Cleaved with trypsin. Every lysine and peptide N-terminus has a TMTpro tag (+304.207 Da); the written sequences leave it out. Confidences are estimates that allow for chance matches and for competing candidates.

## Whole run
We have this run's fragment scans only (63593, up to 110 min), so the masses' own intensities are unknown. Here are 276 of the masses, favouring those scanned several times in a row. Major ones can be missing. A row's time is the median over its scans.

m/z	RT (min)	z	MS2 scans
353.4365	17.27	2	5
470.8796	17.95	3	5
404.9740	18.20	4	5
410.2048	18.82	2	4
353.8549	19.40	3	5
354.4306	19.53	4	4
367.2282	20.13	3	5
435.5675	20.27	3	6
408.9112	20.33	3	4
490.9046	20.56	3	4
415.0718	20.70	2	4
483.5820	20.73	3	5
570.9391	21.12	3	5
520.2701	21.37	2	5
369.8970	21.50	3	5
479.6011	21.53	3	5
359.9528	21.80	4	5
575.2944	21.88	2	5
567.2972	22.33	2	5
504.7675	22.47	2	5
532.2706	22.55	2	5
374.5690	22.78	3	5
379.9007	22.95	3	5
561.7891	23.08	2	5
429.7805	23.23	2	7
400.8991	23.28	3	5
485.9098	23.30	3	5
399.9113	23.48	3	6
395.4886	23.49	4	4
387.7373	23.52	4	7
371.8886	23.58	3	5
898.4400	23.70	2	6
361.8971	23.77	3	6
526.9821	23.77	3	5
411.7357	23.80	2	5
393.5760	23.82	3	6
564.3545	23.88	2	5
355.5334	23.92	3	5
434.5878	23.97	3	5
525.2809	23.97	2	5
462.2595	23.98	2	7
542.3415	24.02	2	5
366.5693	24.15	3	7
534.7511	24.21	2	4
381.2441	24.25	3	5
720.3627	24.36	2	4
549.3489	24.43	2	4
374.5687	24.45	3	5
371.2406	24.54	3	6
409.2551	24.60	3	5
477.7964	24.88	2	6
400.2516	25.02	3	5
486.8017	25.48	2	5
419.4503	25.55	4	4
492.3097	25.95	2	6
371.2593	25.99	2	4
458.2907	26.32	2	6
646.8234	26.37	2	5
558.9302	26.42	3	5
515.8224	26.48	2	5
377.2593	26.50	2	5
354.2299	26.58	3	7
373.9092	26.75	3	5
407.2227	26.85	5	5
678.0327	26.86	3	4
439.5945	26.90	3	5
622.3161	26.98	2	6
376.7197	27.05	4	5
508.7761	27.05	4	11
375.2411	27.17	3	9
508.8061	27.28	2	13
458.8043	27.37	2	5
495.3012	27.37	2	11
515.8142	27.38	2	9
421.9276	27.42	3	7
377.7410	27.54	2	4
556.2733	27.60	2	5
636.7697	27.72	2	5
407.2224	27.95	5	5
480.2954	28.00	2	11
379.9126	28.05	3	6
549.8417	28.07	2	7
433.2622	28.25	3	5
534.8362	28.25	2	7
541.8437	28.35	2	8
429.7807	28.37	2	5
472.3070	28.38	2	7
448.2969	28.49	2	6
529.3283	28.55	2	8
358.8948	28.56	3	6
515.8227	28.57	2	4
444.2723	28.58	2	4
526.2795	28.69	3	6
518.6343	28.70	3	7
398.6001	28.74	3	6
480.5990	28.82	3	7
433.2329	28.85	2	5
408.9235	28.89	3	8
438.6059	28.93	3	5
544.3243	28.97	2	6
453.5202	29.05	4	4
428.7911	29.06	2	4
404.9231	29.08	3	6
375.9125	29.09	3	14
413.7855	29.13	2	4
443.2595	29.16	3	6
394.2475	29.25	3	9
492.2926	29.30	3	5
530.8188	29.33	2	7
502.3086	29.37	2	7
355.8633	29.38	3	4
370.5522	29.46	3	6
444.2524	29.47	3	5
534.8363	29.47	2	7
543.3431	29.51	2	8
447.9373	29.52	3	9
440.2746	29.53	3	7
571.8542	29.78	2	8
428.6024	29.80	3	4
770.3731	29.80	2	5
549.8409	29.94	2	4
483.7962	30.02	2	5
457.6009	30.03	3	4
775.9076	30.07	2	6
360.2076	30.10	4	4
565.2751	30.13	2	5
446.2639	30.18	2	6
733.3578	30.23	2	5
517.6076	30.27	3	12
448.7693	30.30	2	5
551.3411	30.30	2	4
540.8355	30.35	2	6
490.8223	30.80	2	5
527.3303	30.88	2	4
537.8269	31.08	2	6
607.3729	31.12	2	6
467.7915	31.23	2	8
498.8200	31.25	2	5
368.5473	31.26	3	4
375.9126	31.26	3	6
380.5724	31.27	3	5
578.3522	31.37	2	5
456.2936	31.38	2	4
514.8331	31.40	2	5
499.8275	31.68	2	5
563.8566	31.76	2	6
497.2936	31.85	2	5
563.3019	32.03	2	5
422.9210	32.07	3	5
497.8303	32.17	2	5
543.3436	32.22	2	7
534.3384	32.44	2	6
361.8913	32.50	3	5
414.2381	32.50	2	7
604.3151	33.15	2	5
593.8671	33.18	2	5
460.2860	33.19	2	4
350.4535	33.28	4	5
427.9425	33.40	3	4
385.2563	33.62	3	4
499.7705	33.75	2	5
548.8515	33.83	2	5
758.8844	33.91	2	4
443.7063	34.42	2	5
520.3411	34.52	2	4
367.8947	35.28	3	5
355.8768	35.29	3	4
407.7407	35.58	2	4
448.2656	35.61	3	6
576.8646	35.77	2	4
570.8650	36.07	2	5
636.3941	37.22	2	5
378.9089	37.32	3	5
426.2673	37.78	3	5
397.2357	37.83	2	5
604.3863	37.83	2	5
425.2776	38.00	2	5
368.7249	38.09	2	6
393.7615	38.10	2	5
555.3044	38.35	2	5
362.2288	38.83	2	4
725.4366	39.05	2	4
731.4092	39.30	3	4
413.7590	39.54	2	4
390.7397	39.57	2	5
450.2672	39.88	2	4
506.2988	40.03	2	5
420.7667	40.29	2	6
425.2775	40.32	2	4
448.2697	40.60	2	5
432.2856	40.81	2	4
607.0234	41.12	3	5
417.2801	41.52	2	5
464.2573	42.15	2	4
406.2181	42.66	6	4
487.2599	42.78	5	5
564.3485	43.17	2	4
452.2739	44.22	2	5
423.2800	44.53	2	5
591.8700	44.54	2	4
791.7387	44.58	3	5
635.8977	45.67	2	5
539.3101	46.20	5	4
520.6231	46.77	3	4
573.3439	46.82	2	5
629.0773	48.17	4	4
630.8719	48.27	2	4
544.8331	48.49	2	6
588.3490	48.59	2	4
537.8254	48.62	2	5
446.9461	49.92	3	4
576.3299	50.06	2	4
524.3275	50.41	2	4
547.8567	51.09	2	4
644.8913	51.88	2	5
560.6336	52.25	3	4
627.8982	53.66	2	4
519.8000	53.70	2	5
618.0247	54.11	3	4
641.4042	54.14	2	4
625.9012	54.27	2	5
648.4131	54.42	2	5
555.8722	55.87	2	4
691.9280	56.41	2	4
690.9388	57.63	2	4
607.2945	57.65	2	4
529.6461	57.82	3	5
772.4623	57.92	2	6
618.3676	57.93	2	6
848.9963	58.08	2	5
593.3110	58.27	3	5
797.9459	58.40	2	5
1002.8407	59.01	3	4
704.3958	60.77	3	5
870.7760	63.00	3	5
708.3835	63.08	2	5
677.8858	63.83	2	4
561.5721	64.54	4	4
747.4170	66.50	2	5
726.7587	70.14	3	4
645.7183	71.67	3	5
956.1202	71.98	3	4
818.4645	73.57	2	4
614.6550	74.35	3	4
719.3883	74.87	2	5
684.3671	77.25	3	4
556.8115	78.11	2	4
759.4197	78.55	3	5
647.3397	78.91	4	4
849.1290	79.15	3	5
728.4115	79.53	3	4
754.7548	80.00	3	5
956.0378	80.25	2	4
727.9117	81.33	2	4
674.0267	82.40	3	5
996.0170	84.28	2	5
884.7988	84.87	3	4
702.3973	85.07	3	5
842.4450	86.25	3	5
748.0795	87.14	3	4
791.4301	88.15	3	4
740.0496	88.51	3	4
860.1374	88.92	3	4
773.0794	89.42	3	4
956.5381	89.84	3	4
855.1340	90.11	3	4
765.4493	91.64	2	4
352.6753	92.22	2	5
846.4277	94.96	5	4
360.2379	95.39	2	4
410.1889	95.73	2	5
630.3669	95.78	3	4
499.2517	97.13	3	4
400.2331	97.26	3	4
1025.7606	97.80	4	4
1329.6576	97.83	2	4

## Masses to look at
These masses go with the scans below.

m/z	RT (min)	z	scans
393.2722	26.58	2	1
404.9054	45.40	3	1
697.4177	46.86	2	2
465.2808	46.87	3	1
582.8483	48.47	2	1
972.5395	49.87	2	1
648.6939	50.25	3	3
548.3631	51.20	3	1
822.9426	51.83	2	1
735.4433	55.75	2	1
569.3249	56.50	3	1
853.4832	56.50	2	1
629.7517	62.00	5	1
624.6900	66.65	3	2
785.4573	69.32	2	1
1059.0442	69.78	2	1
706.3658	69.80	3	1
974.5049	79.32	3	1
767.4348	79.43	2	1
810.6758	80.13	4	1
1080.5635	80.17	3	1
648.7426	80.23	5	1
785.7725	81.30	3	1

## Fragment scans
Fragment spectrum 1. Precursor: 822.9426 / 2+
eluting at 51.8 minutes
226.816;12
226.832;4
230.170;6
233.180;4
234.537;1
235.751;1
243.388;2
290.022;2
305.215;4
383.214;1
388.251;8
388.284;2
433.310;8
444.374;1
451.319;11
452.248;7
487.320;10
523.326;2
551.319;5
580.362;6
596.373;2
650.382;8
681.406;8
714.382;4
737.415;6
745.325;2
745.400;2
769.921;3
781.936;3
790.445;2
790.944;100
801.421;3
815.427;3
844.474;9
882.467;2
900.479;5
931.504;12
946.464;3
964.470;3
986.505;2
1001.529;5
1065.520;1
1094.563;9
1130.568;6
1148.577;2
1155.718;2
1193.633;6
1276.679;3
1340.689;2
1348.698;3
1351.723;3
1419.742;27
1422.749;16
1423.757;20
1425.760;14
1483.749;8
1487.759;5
Match: M(ox)VYSYTEK
Reliability: 99%
Lower-ranked matches: none
Fragment matches:
whole tag 305.215
y1-H2O 433.310
y1 451.319
b1 452.248
b2-CH4SO 487.320
a2 523.326
b2 551.319
y2 580.362
b3-CH4SO 650.382
y3 681.406
b3 714.382
b4-CH4SO 737.415
p-CH4SO^2+ 790.944
b4 801.421
y4 844.474
b5-CH4SO 900.479
y5 931.504
b5-H2O 946.464
b5 964.470
b6-CH4SO 1001.529
b6 1065.520
y6 1094.563
b7-CH4SO 1130.568
y7 1193.633

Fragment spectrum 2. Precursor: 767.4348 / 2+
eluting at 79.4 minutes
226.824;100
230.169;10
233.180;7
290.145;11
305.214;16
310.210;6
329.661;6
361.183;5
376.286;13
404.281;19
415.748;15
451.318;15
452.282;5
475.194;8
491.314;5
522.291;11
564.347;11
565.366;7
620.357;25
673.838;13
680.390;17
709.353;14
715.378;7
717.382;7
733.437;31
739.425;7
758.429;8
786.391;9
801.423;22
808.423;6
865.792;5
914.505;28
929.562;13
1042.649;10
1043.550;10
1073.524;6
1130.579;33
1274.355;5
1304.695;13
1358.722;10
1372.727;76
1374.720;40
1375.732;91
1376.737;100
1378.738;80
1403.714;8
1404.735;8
Match: VSELPVLMGER
Reliability: 99%
Lower-ranked matches: none
Fragment matches:
whole tag 305.214
internal-LPV 310.210
y3 361.183
a1 376.286
b1 404.281
y4-NH3 475.194
b2 491.314
y9^2+ 522.291
b3 620.357
b4 733.437
p-H2O^2+ 758.429
y7 801.423
y8 914.505
b6 929.562
b7 1042.649
y9 1043.550
y10 1130.579

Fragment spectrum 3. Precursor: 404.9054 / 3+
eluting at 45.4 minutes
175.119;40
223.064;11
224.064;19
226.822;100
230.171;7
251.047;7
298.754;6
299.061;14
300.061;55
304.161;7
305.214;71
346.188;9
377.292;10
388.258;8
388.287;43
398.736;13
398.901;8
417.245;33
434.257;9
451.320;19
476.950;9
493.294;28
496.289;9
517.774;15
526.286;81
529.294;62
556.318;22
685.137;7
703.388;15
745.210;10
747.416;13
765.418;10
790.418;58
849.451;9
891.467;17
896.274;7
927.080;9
Match: TSFRLER
Reliability: 75%
Lower-ranked matches: something unlisted [25%]
Fragment matches:
y1 175.119
y2 304.161
whole tag 305.214
b4^2+ 398.736
p-H2O^3+ 398.901
y3 417.245
b2 493.294
y4-NH3 556.318
y5-NH3 703.388
y6-NH3 790.418

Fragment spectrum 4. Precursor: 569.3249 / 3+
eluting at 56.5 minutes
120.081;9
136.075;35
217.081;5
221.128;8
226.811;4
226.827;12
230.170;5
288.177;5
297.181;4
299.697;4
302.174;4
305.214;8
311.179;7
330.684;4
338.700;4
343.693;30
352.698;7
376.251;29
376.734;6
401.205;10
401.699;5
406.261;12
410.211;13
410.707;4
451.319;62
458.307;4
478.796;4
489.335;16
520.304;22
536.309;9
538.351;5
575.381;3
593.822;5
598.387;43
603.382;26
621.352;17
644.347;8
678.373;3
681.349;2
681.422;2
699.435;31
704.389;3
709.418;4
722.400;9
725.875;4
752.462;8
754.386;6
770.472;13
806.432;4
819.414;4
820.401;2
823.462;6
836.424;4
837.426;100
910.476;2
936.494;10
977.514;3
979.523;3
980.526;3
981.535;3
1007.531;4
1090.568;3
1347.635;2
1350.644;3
Match: TNTTDVATFK
Reliability: 99%
Lower-ranked matches: none
Fragment matches:
immonium F 120.081
internal-TD 217.081
y2^2+ 299.697
whole tag 305.214
y4-H2O^2+ 376.734
b1 406.261
y1 451.319
b2 520.304
y2 598.387
b3 621.352
y3-H2O 681.422
y3 699.435
b4-H2O 704.389
b4 722.400
y4-H2O 752.462
y4 770.472
b5-H2O 819.414
b5-NH3 820.401
b5 837.426
b6 936.494
b7 1007.531
b8-H2O 1090.568

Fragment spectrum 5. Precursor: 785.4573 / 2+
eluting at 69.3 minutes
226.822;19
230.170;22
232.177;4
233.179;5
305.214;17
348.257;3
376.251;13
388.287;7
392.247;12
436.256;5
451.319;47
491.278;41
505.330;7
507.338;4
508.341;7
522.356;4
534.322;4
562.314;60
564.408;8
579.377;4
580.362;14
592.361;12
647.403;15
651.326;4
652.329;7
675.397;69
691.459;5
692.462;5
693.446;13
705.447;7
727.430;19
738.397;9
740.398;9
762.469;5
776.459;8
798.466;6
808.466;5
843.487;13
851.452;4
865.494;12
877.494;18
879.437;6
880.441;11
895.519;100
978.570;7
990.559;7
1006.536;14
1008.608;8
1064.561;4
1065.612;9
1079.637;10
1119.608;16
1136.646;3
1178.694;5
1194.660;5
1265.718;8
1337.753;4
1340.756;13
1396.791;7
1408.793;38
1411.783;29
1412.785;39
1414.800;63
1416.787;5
Match: ADALPAFEK
Reliability: 99%
Lower-ranked matches: none
Fragment matches:
whole tag 305.214
a1 348.257
b1 376.251
y1 451.319
b2 491.278
a3 534.322
b3 562.314
y2 580.362
a4 647.403
b4 675.397
y3 727.430
p-H2O^2+ 776.459
y4 798.466
b6 843.487
y5 895.519
b7 990.559
y6 1008.608
y7 1079.637
b8 1119.608
y8 1194.660
Another precursor seems to contribute: MTDLDLAGK/2 at m/z 786.45, with y2 508.341, y3 579.377, b3 652.329, y4 692.462, b5 880.441, b7 1064.561, y8 1136.646

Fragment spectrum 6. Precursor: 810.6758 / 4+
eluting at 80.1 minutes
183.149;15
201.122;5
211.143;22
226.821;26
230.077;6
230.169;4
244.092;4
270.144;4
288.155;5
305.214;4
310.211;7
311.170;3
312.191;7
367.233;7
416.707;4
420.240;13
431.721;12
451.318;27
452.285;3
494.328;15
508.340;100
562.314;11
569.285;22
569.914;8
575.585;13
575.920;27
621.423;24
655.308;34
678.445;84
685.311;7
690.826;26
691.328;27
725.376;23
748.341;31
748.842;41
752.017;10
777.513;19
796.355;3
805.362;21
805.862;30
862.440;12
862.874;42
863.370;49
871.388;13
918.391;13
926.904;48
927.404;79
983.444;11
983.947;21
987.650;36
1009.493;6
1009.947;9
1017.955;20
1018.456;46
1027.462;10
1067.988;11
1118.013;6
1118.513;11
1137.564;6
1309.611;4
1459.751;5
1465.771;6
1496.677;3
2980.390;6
Match: DAAYHFQGDADNDQLSVTPLVGLGK
Reliability: 99%
Lower-ranked matches: none
Fragment matches:
internal-PL-CO 183.149
internal-LS 201.122
internal-PL 211.143
internal-DN 230.077
internal-DQ 244.092
internal-SVT-H2O 270.144
internal-SVT 288.155
whole tag 305.214
internal-PLV 310.211
internal-TPL 312.191
internal-PLVG 367.233
b1 420.240
b5^2+ 431.721
y1 451.318
y7^2+ 494.328
y2 508.340
b3 562.314
b7^2+ 569.285
y3 621.423
b9^2+ 655.308
y4 678.445
b10^2+ 690.826
b10^2+ 13C 691.328
b4 725.376
b11^2+ 748.341
b11^2+ 13C 748.842
y5 777.513
b12-H2O^2+ 796.355
b12^2+ 805.362
b12^2+ 13C 805.862
b5 862.440
b13^2+ 862.874
b13^2+ 13C 863.370
b14-NH3^2+ 918.391
b14^2+ 926.904
b14^2+ 13C 927.404
b15^2+ 983.444
b15^2+ 13C 983.947
y7 987.650
b16-H2O^2+ 1017.955
b16-NH3^2+ 1018.456
b17-NH3^2+ 1067.988
b18-H2O^2+ 1118.013
b18-NH3^2+ 1118.513
b7 1137.564
b9 1309.611

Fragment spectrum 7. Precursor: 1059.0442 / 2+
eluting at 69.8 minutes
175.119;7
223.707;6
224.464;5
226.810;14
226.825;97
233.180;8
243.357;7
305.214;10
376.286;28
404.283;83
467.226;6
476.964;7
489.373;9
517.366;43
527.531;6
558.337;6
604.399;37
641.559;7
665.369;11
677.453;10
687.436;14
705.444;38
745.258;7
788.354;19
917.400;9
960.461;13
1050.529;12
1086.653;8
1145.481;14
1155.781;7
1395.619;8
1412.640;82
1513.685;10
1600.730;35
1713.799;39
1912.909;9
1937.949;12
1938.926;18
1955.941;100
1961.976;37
Match: VISTPGLNNEFYSSER
Reliability: 99%
Lower-ranked matches: none
Fragment matches:
y1 175.119
whole tag 305.214
a1 376.286
b1 404.283
a2 489.373
b2 517.366
b3 604.399
a4 677.453
b4-H2O 687.436
b4 705.444
y6 788.354
y7 917.400
p-NH3^2+ 1050.529
b8 1086.653
y9 1145.481
y12-NH3 1395.619
y12 1412.640
y13 1513.685
y14 1600.730
y15 1713.799

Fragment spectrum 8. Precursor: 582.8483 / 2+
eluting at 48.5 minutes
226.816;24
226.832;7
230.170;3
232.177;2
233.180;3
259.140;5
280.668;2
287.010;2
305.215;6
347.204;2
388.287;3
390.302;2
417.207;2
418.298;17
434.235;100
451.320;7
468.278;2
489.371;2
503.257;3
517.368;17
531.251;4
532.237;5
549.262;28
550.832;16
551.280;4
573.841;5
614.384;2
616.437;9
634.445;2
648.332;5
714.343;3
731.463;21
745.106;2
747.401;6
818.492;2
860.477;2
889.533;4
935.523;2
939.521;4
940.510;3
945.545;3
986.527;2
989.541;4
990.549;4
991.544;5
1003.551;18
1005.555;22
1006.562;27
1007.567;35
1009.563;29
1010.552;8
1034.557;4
Match: LVVN(deam)SATR
Reliability: 99%
Lower-ranked matches: none
Fragment matches:
y2-NH3 259.140
whole tag 305.215
y3 347.204
a1 390.302
y4-NH3 417.207
b1 418.298
y4 434.235
a2 489.371
b2 517.368
y5-H2O 531.251
y5-NH3 532.237
y5 549.262
p-H2O^2+ 573.841
b3 616.437
y6 648.332
b4 731.463
y7 747.401
b5 818.492
b6 889.533

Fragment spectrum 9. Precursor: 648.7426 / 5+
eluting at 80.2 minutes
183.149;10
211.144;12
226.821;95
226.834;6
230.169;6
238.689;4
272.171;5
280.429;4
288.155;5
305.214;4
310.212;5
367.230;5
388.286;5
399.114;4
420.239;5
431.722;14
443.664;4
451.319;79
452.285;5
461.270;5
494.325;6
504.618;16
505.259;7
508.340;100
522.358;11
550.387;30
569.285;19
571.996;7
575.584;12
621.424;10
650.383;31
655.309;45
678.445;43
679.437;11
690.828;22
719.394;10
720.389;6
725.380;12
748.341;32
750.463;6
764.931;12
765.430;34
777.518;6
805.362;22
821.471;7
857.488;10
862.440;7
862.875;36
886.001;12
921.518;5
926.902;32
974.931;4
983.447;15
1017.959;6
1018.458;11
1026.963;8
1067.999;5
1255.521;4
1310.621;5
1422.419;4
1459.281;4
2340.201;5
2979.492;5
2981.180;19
The same neutral mass as scan 6, at another charge and at about the same time. Shared peaks include that scan's b14^2+, b15^2+, y1, y2, y3, y4, y5 and y7^2+.
Match: DAAYHFQGDADNDQLSVTPLVGLGK
Reliability: 99%
Lower-ranked matches: none
Fragment matches:
internal-PL-CO 183.149
internal-PL 211.144
internal-SVT 288.155
whole tag 305.214
internal-PLV 310.212
internal-PLVG 367.230
b1 420.239
b5^2+ 431.722
y1 451.319
y7^2+ 494.325
b6^2+ 505.259
y2 508.340
b7^2+ 569.285
y3 621.424
b9^2+ 655.309
y4 678.445
b10^2+ 690.828
b4 725.380
b11^2+ 748.341
y5 777.518
b12^2+ 805.362
b5 862.440
b13^2+ 862.875
y15-H2O^2+ 921.518
b14^2+ 926.902
b15-NH3^2+ 974.931
b15^2+ 983.447
b16-H2O^2+ 1017.959
b16-NH3^2+ 1018.458
b16^2+ 1026.963

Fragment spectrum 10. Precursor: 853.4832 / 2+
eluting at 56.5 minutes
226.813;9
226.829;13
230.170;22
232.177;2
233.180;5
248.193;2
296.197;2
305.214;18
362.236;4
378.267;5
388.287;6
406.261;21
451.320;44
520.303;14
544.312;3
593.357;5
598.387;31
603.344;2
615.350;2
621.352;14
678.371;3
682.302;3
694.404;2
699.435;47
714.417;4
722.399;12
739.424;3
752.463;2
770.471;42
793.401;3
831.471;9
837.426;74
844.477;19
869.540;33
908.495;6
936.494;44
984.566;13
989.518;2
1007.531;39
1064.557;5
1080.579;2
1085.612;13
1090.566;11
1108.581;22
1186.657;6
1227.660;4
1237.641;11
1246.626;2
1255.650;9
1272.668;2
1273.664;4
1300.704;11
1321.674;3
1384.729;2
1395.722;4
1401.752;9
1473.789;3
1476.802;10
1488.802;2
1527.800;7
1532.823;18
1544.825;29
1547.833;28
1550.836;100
Same neutral mass as scan 4, in a different charge state and at about the same time. Shared peaks include that scan's b4, b5, b6, b7, y1, y2, y3 and y4.
Match: TNTTDVATFK
Reliability: 99%
Lower-ranked matches: none
Fragment matches:
whole tag 305.214
a1 378.267
b1 406.261
y1 451.320
b2 520.303
a3 593.357
y2 598.387
b3-H2O 603.344
b3 621.352
a4 694.404
y3 699.435
b4 722.399
y4-H2O 752.463
y4 770.471
b5 837.426
p-H2O^2+ 844.477
y5 869.540
a6 908.495
b6 936.494
y6 984.566
b7-H2O 989.518
b7 1007.531
a8 1080.579
y7 1085.612
b8-H2O 1090.566
b8 1108.581
y8 1186.657
a9 1227.660
b9-H2O 1237.641
b9 1255.650
y9 1300.704

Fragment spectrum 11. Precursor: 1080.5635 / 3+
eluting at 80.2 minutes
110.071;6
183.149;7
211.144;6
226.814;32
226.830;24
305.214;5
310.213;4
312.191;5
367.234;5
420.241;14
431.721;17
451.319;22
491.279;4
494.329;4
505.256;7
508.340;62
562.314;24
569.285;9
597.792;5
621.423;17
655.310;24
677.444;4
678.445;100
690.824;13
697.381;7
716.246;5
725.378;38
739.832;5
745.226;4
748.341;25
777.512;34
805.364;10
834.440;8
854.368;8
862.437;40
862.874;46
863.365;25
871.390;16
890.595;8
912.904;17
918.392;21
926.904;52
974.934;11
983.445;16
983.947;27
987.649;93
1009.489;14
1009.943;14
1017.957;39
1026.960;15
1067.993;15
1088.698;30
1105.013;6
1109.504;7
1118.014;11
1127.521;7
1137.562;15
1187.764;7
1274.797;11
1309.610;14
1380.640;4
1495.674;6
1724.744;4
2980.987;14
Same neutral mass as scan 6, in a different charge state and at about the same time. Recurring here: that scan's b15^2+, y1, y2, y3, y4, y5, y7 and y7^2+.
Match: DAAYHFQGDADNDQLSVTPLVGLGK
Reliability: 99%
Lower-ranked matches: none
Fragment matches:
immonium H 110.071
internal-PL-CO 183.149
internal-PL 211.144
whole tag 305.214
internal-PLV 310.213
internal-TPL 312.191
internal-PLVG 367.234
b1 420.241
b5^2+ 431.721
y1 451.319
b2 491.279
y7^2+ 494.329
b6^2+ 505.256
y2 508.340
b3 562.314
b7^2+ 569.285
b8^2+ 597.792
y3 621.423
b9^2+ 655.310
y4 678.445
b10^2+ 690.824
a4 697.381
b4 725.378
b11-NH3^2+ 739.832
b11^2+ 748.341
y5 777.512
b12^2+ 805.364
a5 834.440
b13-NH3^2+ 854.368
b5 862.437
b13^2+ 862.874
y6 890.595
b14-NH3^2+ 918.392
b14^2+ 926.904
b15-NH3^2+ 974.934
b15^2+ 983.445
b15^2+ 13C 983.947
y7 987.649
b16-H2O^2+ 1017.957
b16^2+ 1026.960
b17-NH3^2+ 1067.993
y8 1088.698
b18-H2O^2+ 1118.014
b7 1137.562
y9 1187.764
y10 1274.797
b9 1309.610
b10 1380.640
b11 1495.674
b13 1724.744

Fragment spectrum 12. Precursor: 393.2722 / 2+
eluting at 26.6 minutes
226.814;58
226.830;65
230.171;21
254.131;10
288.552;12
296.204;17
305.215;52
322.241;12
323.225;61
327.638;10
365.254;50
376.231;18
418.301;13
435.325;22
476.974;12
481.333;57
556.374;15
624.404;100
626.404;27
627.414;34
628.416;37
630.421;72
Match: no peptide assigned

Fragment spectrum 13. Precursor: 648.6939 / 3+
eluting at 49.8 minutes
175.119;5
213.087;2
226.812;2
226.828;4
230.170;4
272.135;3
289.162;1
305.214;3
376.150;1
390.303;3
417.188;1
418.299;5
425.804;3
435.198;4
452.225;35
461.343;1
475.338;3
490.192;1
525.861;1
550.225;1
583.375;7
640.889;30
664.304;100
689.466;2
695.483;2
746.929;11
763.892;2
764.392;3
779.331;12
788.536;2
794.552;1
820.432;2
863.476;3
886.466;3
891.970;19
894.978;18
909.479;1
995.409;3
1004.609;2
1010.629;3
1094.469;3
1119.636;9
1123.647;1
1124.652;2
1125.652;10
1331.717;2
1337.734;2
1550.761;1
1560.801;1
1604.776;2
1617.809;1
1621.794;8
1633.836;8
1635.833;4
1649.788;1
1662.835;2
Match: IKVTDDPDYNR
Reliability: 99%
Lower-ranked matches: none
Fragment matches:
y1 175.119
internal-DP 213.087
y2-NH3 272.135
y2 289.162
whole tag 305.214
internal-PDY 376.150
a1 390.303
b1 418.299
b2^2+ 425.804
y3-NH3 435.198
y3 452.225
b3^2+ 475.338
internal-PDYN 490.192
b4^2+ 525.861
y4-NH3 550.225
b5^2+ 583.375
b6^2+ 640.889
y5 664.304
b8^2+ 746.929
y10^2+ 763.892
y10^2+ 13C 764.392
y6 779.331
y8 995.409
y9 1094.469

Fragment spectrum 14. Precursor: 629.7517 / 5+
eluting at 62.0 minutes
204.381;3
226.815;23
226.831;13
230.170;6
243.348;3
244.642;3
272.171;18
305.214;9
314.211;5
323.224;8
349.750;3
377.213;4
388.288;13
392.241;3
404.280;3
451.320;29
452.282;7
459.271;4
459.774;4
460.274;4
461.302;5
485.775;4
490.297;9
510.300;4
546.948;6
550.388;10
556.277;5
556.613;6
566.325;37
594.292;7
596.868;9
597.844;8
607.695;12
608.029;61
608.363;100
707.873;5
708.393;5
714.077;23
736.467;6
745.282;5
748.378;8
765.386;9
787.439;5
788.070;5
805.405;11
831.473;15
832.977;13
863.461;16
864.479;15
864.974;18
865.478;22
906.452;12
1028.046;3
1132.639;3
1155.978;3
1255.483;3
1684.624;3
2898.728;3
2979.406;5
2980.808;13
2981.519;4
Match: FNPPKVEGKDDVTGEELTTR
Reliability: 90%
Lower-ranked matches: none
Fragment matches:
whole tag 305.214
y3 377.213
b1 452.282
y4 490.297
b2 566.325
b5^2+ 596.868
b11^3+ 714.077
y6 748.378
y7 805.405
y8 906.452

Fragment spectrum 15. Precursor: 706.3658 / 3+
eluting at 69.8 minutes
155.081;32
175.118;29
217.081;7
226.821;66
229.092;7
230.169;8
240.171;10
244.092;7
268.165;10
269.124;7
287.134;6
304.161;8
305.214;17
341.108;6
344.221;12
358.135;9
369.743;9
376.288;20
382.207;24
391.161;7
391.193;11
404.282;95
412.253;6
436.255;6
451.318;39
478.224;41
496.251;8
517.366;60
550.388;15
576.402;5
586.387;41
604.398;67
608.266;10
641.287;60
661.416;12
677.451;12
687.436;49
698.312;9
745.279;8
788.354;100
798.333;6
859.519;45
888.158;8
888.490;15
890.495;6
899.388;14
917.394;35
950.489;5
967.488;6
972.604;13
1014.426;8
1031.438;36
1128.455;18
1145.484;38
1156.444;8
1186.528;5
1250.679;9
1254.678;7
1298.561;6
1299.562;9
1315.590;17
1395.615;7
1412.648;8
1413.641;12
Same neutral mass as scan 7, at another charge and at about the same time. The peaks in common include that scan's b1, b2, b3, y1, y6, y7, y9 and y12.
Match: VISTPGLNNEFYSSER
Reliability: 99%
Lower-ranked matches: none
Fragment matches:
internal-PG 155.081
y1 175.118
internal-SE 217.081
internal-NN 229.092
internal-NE 244.092
internal-PGL 268.165
y2-NH3 287.134
y2 304.161
whole tag 305.214
internal-NNE 358.135
a1 376.288
internal-PGLN 382.207
internal-NEF 391.161
y3 391.193
b1 404.282
y4 478.224
internal-PGLNN 496.251
b2 517.366
a3 576.402
b3-H2O 586.387
b3 604.398
y5 641.287
b4-H2O 687.436
y12-NH3^2+ 698.312
y6 788.354
b6 859.519
y7-H2O 899.388
y7 917.394
b7 972.604
y8 1031.438
y9-NH3 1128.455
y9 1145.484
y11-NH3 1298.561
y11-NH3 13C 1299.562
y11 1315.590
y12-NH3 1395.615
y12 1412.648
y12 13C 1413.641

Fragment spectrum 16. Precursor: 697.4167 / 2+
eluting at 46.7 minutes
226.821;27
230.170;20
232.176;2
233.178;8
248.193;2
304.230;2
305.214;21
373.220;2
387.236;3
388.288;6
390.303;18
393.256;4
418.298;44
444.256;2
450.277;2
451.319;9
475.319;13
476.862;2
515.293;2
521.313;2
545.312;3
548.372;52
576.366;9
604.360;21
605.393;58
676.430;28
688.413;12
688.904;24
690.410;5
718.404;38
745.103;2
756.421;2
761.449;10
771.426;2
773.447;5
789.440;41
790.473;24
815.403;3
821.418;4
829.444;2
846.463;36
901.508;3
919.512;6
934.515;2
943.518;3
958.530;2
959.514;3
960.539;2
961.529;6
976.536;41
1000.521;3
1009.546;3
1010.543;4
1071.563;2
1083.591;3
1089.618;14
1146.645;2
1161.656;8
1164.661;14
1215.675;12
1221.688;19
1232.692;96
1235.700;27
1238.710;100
Match: LGENAGPK
Reliability: 99%
Lower-ranked matches: none
Fragment matches:
whole tag 305.214
a1 390.303
b1 418.298
y1 451.319
b2 475.319
y2 548.372
a3 576.366
b3 604.360
y3 605.393
y4 676.430
p-H2O^2+ 688.413
p-NH3^2+ 688.904
a4 690.410
b4 718.404
a5 761.449
b5-H2O 771.426
y5-NH3 773.447
b5 789.440
y5 790.473
b6 846.463
y6-H2O 901.508
y6 919.512
b7 943.518
y7-H2O 958.530
y7-NH3 959.514
y7 976.536

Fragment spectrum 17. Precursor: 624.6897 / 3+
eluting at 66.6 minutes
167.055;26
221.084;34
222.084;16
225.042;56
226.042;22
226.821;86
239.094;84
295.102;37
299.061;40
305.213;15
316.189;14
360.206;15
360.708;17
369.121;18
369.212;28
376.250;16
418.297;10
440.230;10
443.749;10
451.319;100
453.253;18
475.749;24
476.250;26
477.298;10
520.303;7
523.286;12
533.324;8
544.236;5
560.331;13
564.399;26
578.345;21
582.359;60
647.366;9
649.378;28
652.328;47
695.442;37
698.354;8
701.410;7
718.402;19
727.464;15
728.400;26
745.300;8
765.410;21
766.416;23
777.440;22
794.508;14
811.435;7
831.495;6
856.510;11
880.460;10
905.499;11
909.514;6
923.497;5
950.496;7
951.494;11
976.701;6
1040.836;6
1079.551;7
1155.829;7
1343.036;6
Match: AM(ox)EINAQVIMK
Reliability: 99%
Lower-ranked matches: none
Fragment matches:
whole tag 305.213
b1 376.250
y1 451.319
b2 523.286
y2 582.359
b3 652.328
y3 695.442
b4-CH4SO 701.410
b4 765.410
y4 794.508
b6 950.496
Another precursor seems to contribute: TATAQQLEYLK/3 at m/z 625.37, with b2 477.298, y2 564.399, b3 578.345, b4 649.378, y3 727.464, b5 777.440, y4 856.510, b6 905.499

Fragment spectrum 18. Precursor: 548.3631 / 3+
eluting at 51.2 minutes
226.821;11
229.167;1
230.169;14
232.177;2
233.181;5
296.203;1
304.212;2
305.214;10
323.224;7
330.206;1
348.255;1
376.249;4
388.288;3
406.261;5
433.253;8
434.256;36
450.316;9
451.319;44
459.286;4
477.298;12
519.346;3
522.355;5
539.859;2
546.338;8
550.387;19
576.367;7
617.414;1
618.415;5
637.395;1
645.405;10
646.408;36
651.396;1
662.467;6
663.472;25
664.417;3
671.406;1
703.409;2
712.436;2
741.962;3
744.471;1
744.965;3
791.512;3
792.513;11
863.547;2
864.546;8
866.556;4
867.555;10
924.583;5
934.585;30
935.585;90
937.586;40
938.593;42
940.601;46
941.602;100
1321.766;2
Match: none found

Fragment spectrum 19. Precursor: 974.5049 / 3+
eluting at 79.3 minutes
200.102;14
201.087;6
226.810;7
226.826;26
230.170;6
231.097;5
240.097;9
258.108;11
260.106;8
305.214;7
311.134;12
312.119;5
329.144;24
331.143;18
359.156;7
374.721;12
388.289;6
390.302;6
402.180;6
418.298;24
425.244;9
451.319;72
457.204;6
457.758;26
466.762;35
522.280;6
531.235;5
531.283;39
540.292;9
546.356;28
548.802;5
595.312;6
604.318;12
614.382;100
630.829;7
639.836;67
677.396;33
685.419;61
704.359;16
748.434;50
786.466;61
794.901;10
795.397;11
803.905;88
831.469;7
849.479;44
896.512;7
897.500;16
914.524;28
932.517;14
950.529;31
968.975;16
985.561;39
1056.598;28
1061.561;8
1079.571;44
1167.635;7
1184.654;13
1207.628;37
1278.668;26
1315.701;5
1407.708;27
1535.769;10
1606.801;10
Match: IQMATTEQAEQAMQAAQTAYK
Reliability: 99%
Lower-ranked matches: none
Fragment matches:
internal-QA 200.102
internal-AE 201.087
internal-TE 231.097
internal-EQ-H2O 240.097
internal-EQ 258.108
internal-QM 260.106
whole tag 305.214
internal-EQA-H2O 311.134
internal-EQA 329.144
internal-QMA 331.143
internal-TEQ 359.156
a1 390.302
internal-AMQA 402.180
b1 418.298
y1 451.319
internal-QAEQ 457.204
b2 546.356
y2 614.382
b3 677.396
y3 685.419
b4 748.434
y4 786.466
b5-H2O 831.469
b5 849.479
y5-H2O 896.512
y5-NH3 897.500
y5 914.524
b6-H2O 932.517
b6 950.529
y6 985.561
y7 1056.598
b7-H2O 1061.561
b7 1079.571
y8-NH3 1167.635
y8 1184.654
b8 1207.628
b9 1278.668
y9 1315.701
b10 1407.708
b11 1535.769
b12 1606.801

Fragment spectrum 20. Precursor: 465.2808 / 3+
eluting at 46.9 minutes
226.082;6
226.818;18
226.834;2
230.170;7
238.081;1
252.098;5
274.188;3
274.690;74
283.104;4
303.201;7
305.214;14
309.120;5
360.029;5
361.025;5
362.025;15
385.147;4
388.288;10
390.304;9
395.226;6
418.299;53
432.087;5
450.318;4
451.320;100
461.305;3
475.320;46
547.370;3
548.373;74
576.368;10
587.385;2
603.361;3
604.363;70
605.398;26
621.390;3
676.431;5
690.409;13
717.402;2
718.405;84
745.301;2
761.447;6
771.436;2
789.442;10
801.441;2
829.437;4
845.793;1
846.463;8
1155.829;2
The same neutral mass as scan 16, in a different charge state and at about the same time. The peaks in common include scan 16's b3, b4, b5, b6, y1, y2, y3 and y4.
Match: LGENAGPK
Reliability: 99%
Lower-ranked matches: none
Fragment matches:
y2^2+ 274.690
y3^2+ 303.201
whole tag 305.214
a1 390.304
b1 418.299
y1 451.320
b2 475.320
y2 548.373
a3 576.368
y3-H2O 587.385
b3 604.363
y3 605.398
y4 676.431
a4 690.409
b4 718.405
a5 761.447
b5-H2O 771.436
b5 789.442
b6-NH3 829.437
b6 846.463

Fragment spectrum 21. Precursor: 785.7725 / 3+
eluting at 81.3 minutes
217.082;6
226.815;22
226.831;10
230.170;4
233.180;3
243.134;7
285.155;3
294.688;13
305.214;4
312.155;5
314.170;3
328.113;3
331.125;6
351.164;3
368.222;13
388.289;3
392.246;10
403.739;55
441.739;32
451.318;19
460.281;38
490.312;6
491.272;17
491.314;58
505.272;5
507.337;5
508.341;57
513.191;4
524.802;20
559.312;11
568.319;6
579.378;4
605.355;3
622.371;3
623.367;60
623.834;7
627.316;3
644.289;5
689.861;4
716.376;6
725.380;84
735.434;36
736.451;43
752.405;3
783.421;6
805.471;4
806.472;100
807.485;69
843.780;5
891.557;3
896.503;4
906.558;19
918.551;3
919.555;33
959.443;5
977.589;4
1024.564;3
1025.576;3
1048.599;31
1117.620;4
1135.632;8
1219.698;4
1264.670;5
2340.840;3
Match: SVPFALESENAVALN(deam)GK
Reliability: 99%
Lower-ranked matches: none
Fragment matches:
internal-ES 217.082
internal-LE 243.134
internal-NAV 285.155
whole tag 305.214
internal-ALE 314.170
internal-SEN 331.125
b1 392.246
y1 451.318
b2 491.314
y2 508.341
y3-H2O 605.355
y3 623.367
b4 735.434
y4 736.451
b5 806.472
y5 807.485
a6 891.557
y6 906.558
b6 919.555
y7 977.589
b7 1048.599
b8-H2O 1117.620
b8 1135.632
b9 1264.670

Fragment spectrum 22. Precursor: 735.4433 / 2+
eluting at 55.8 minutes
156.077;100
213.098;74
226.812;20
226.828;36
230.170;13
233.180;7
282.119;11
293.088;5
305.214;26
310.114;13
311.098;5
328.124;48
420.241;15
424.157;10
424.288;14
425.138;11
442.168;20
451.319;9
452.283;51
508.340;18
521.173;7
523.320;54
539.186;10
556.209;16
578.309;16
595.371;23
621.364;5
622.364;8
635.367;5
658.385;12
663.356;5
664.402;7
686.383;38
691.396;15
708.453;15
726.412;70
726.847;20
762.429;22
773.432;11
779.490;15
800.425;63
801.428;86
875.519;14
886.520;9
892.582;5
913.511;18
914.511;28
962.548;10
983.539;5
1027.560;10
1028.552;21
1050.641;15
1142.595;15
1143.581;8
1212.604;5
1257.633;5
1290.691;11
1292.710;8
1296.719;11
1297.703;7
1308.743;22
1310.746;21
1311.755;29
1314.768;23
Match: DGTIALSGK
Reliability: 90%
Lower-ranked matches: none
Fragment matches:
whole tag 305.214
b1 420.241
y1 451.319
y2 508.340
b3 578.309
y3 595.371
b4 691.396
y4 708.453
b5 762.429
y5 779.490
b6 875.519
y6 892.582
b7 962.548
y8 1050.641

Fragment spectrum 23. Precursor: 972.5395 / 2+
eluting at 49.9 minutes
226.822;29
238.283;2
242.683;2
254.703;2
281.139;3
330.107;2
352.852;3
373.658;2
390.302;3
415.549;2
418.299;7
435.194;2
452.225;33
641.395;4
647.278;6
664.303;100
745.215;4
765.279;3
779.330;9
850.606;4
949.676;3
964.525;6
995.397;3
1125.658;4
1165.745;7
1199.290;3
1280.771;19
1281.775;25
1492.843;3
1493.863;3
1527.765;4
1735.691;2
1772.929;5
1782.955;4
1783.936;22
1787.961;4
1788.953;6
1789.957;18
The same neutral mass as scan 13, in a different charge state and at about the same time. The peaks in common include that scan's b1, y3, y5, y6 and y8.
Match: IKVTDDPDYNR
Reliability: 99%
Lower-ranked matches: none
Fragment matches:
a1 390.302
b1 418.299
y3-NH3 435.194
y3 452.225
y5-NH3 647.278
y5 664.303
y6 779.330
b2 850.606
b3 949.676
y8 995.397
b5 1165.745
b6 1280.771
b6 13C 1281.775
b8 1492.843

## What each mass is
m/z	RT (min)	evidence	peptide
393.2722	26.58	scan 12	unassigned
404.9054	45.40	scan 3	TSFRLER (uncertain)
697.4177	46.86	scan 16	LGENAGPK
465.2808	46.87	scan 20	LGENAGPK
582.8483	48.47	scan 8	LVVN(deam)SATR
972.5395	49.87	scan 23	IKVTDDPDYNR
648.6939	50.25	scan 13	IKVTDDPDYNR
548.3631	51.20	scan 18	unassigned
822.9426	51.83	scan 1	M(ox)VYSYTEK
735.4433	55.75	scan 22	DGTIALSGK
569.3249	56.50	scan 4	TNTTDVATFK
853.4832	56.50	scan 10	TNTTDVATFK
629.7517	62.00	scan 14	FNPPKVEGKDDVTGEELTTR
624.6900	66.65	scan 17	AM(ox)EINAQVIMK
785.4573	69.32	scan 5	ADALPAFEK
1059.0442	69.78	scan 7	VISTPGLNNEFYSSER
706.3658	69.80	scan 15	VISTPGLNNEFYSSER
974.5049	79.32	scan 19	IQMATTEQAEQAMQAAQTAYK
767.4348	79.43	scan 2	VSELPVLMGER
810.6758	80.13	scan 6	DAAYHFQGDADNDQLSVTPLVGLGK
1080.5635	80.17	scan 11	DAAYHFQGDADNDQLSVTPLVGLGK
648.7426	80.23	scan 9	DAAYHFQGDADNDQLSVTPLVGLGK
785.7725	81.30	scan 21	SVPFALESENAVALN(deam)GK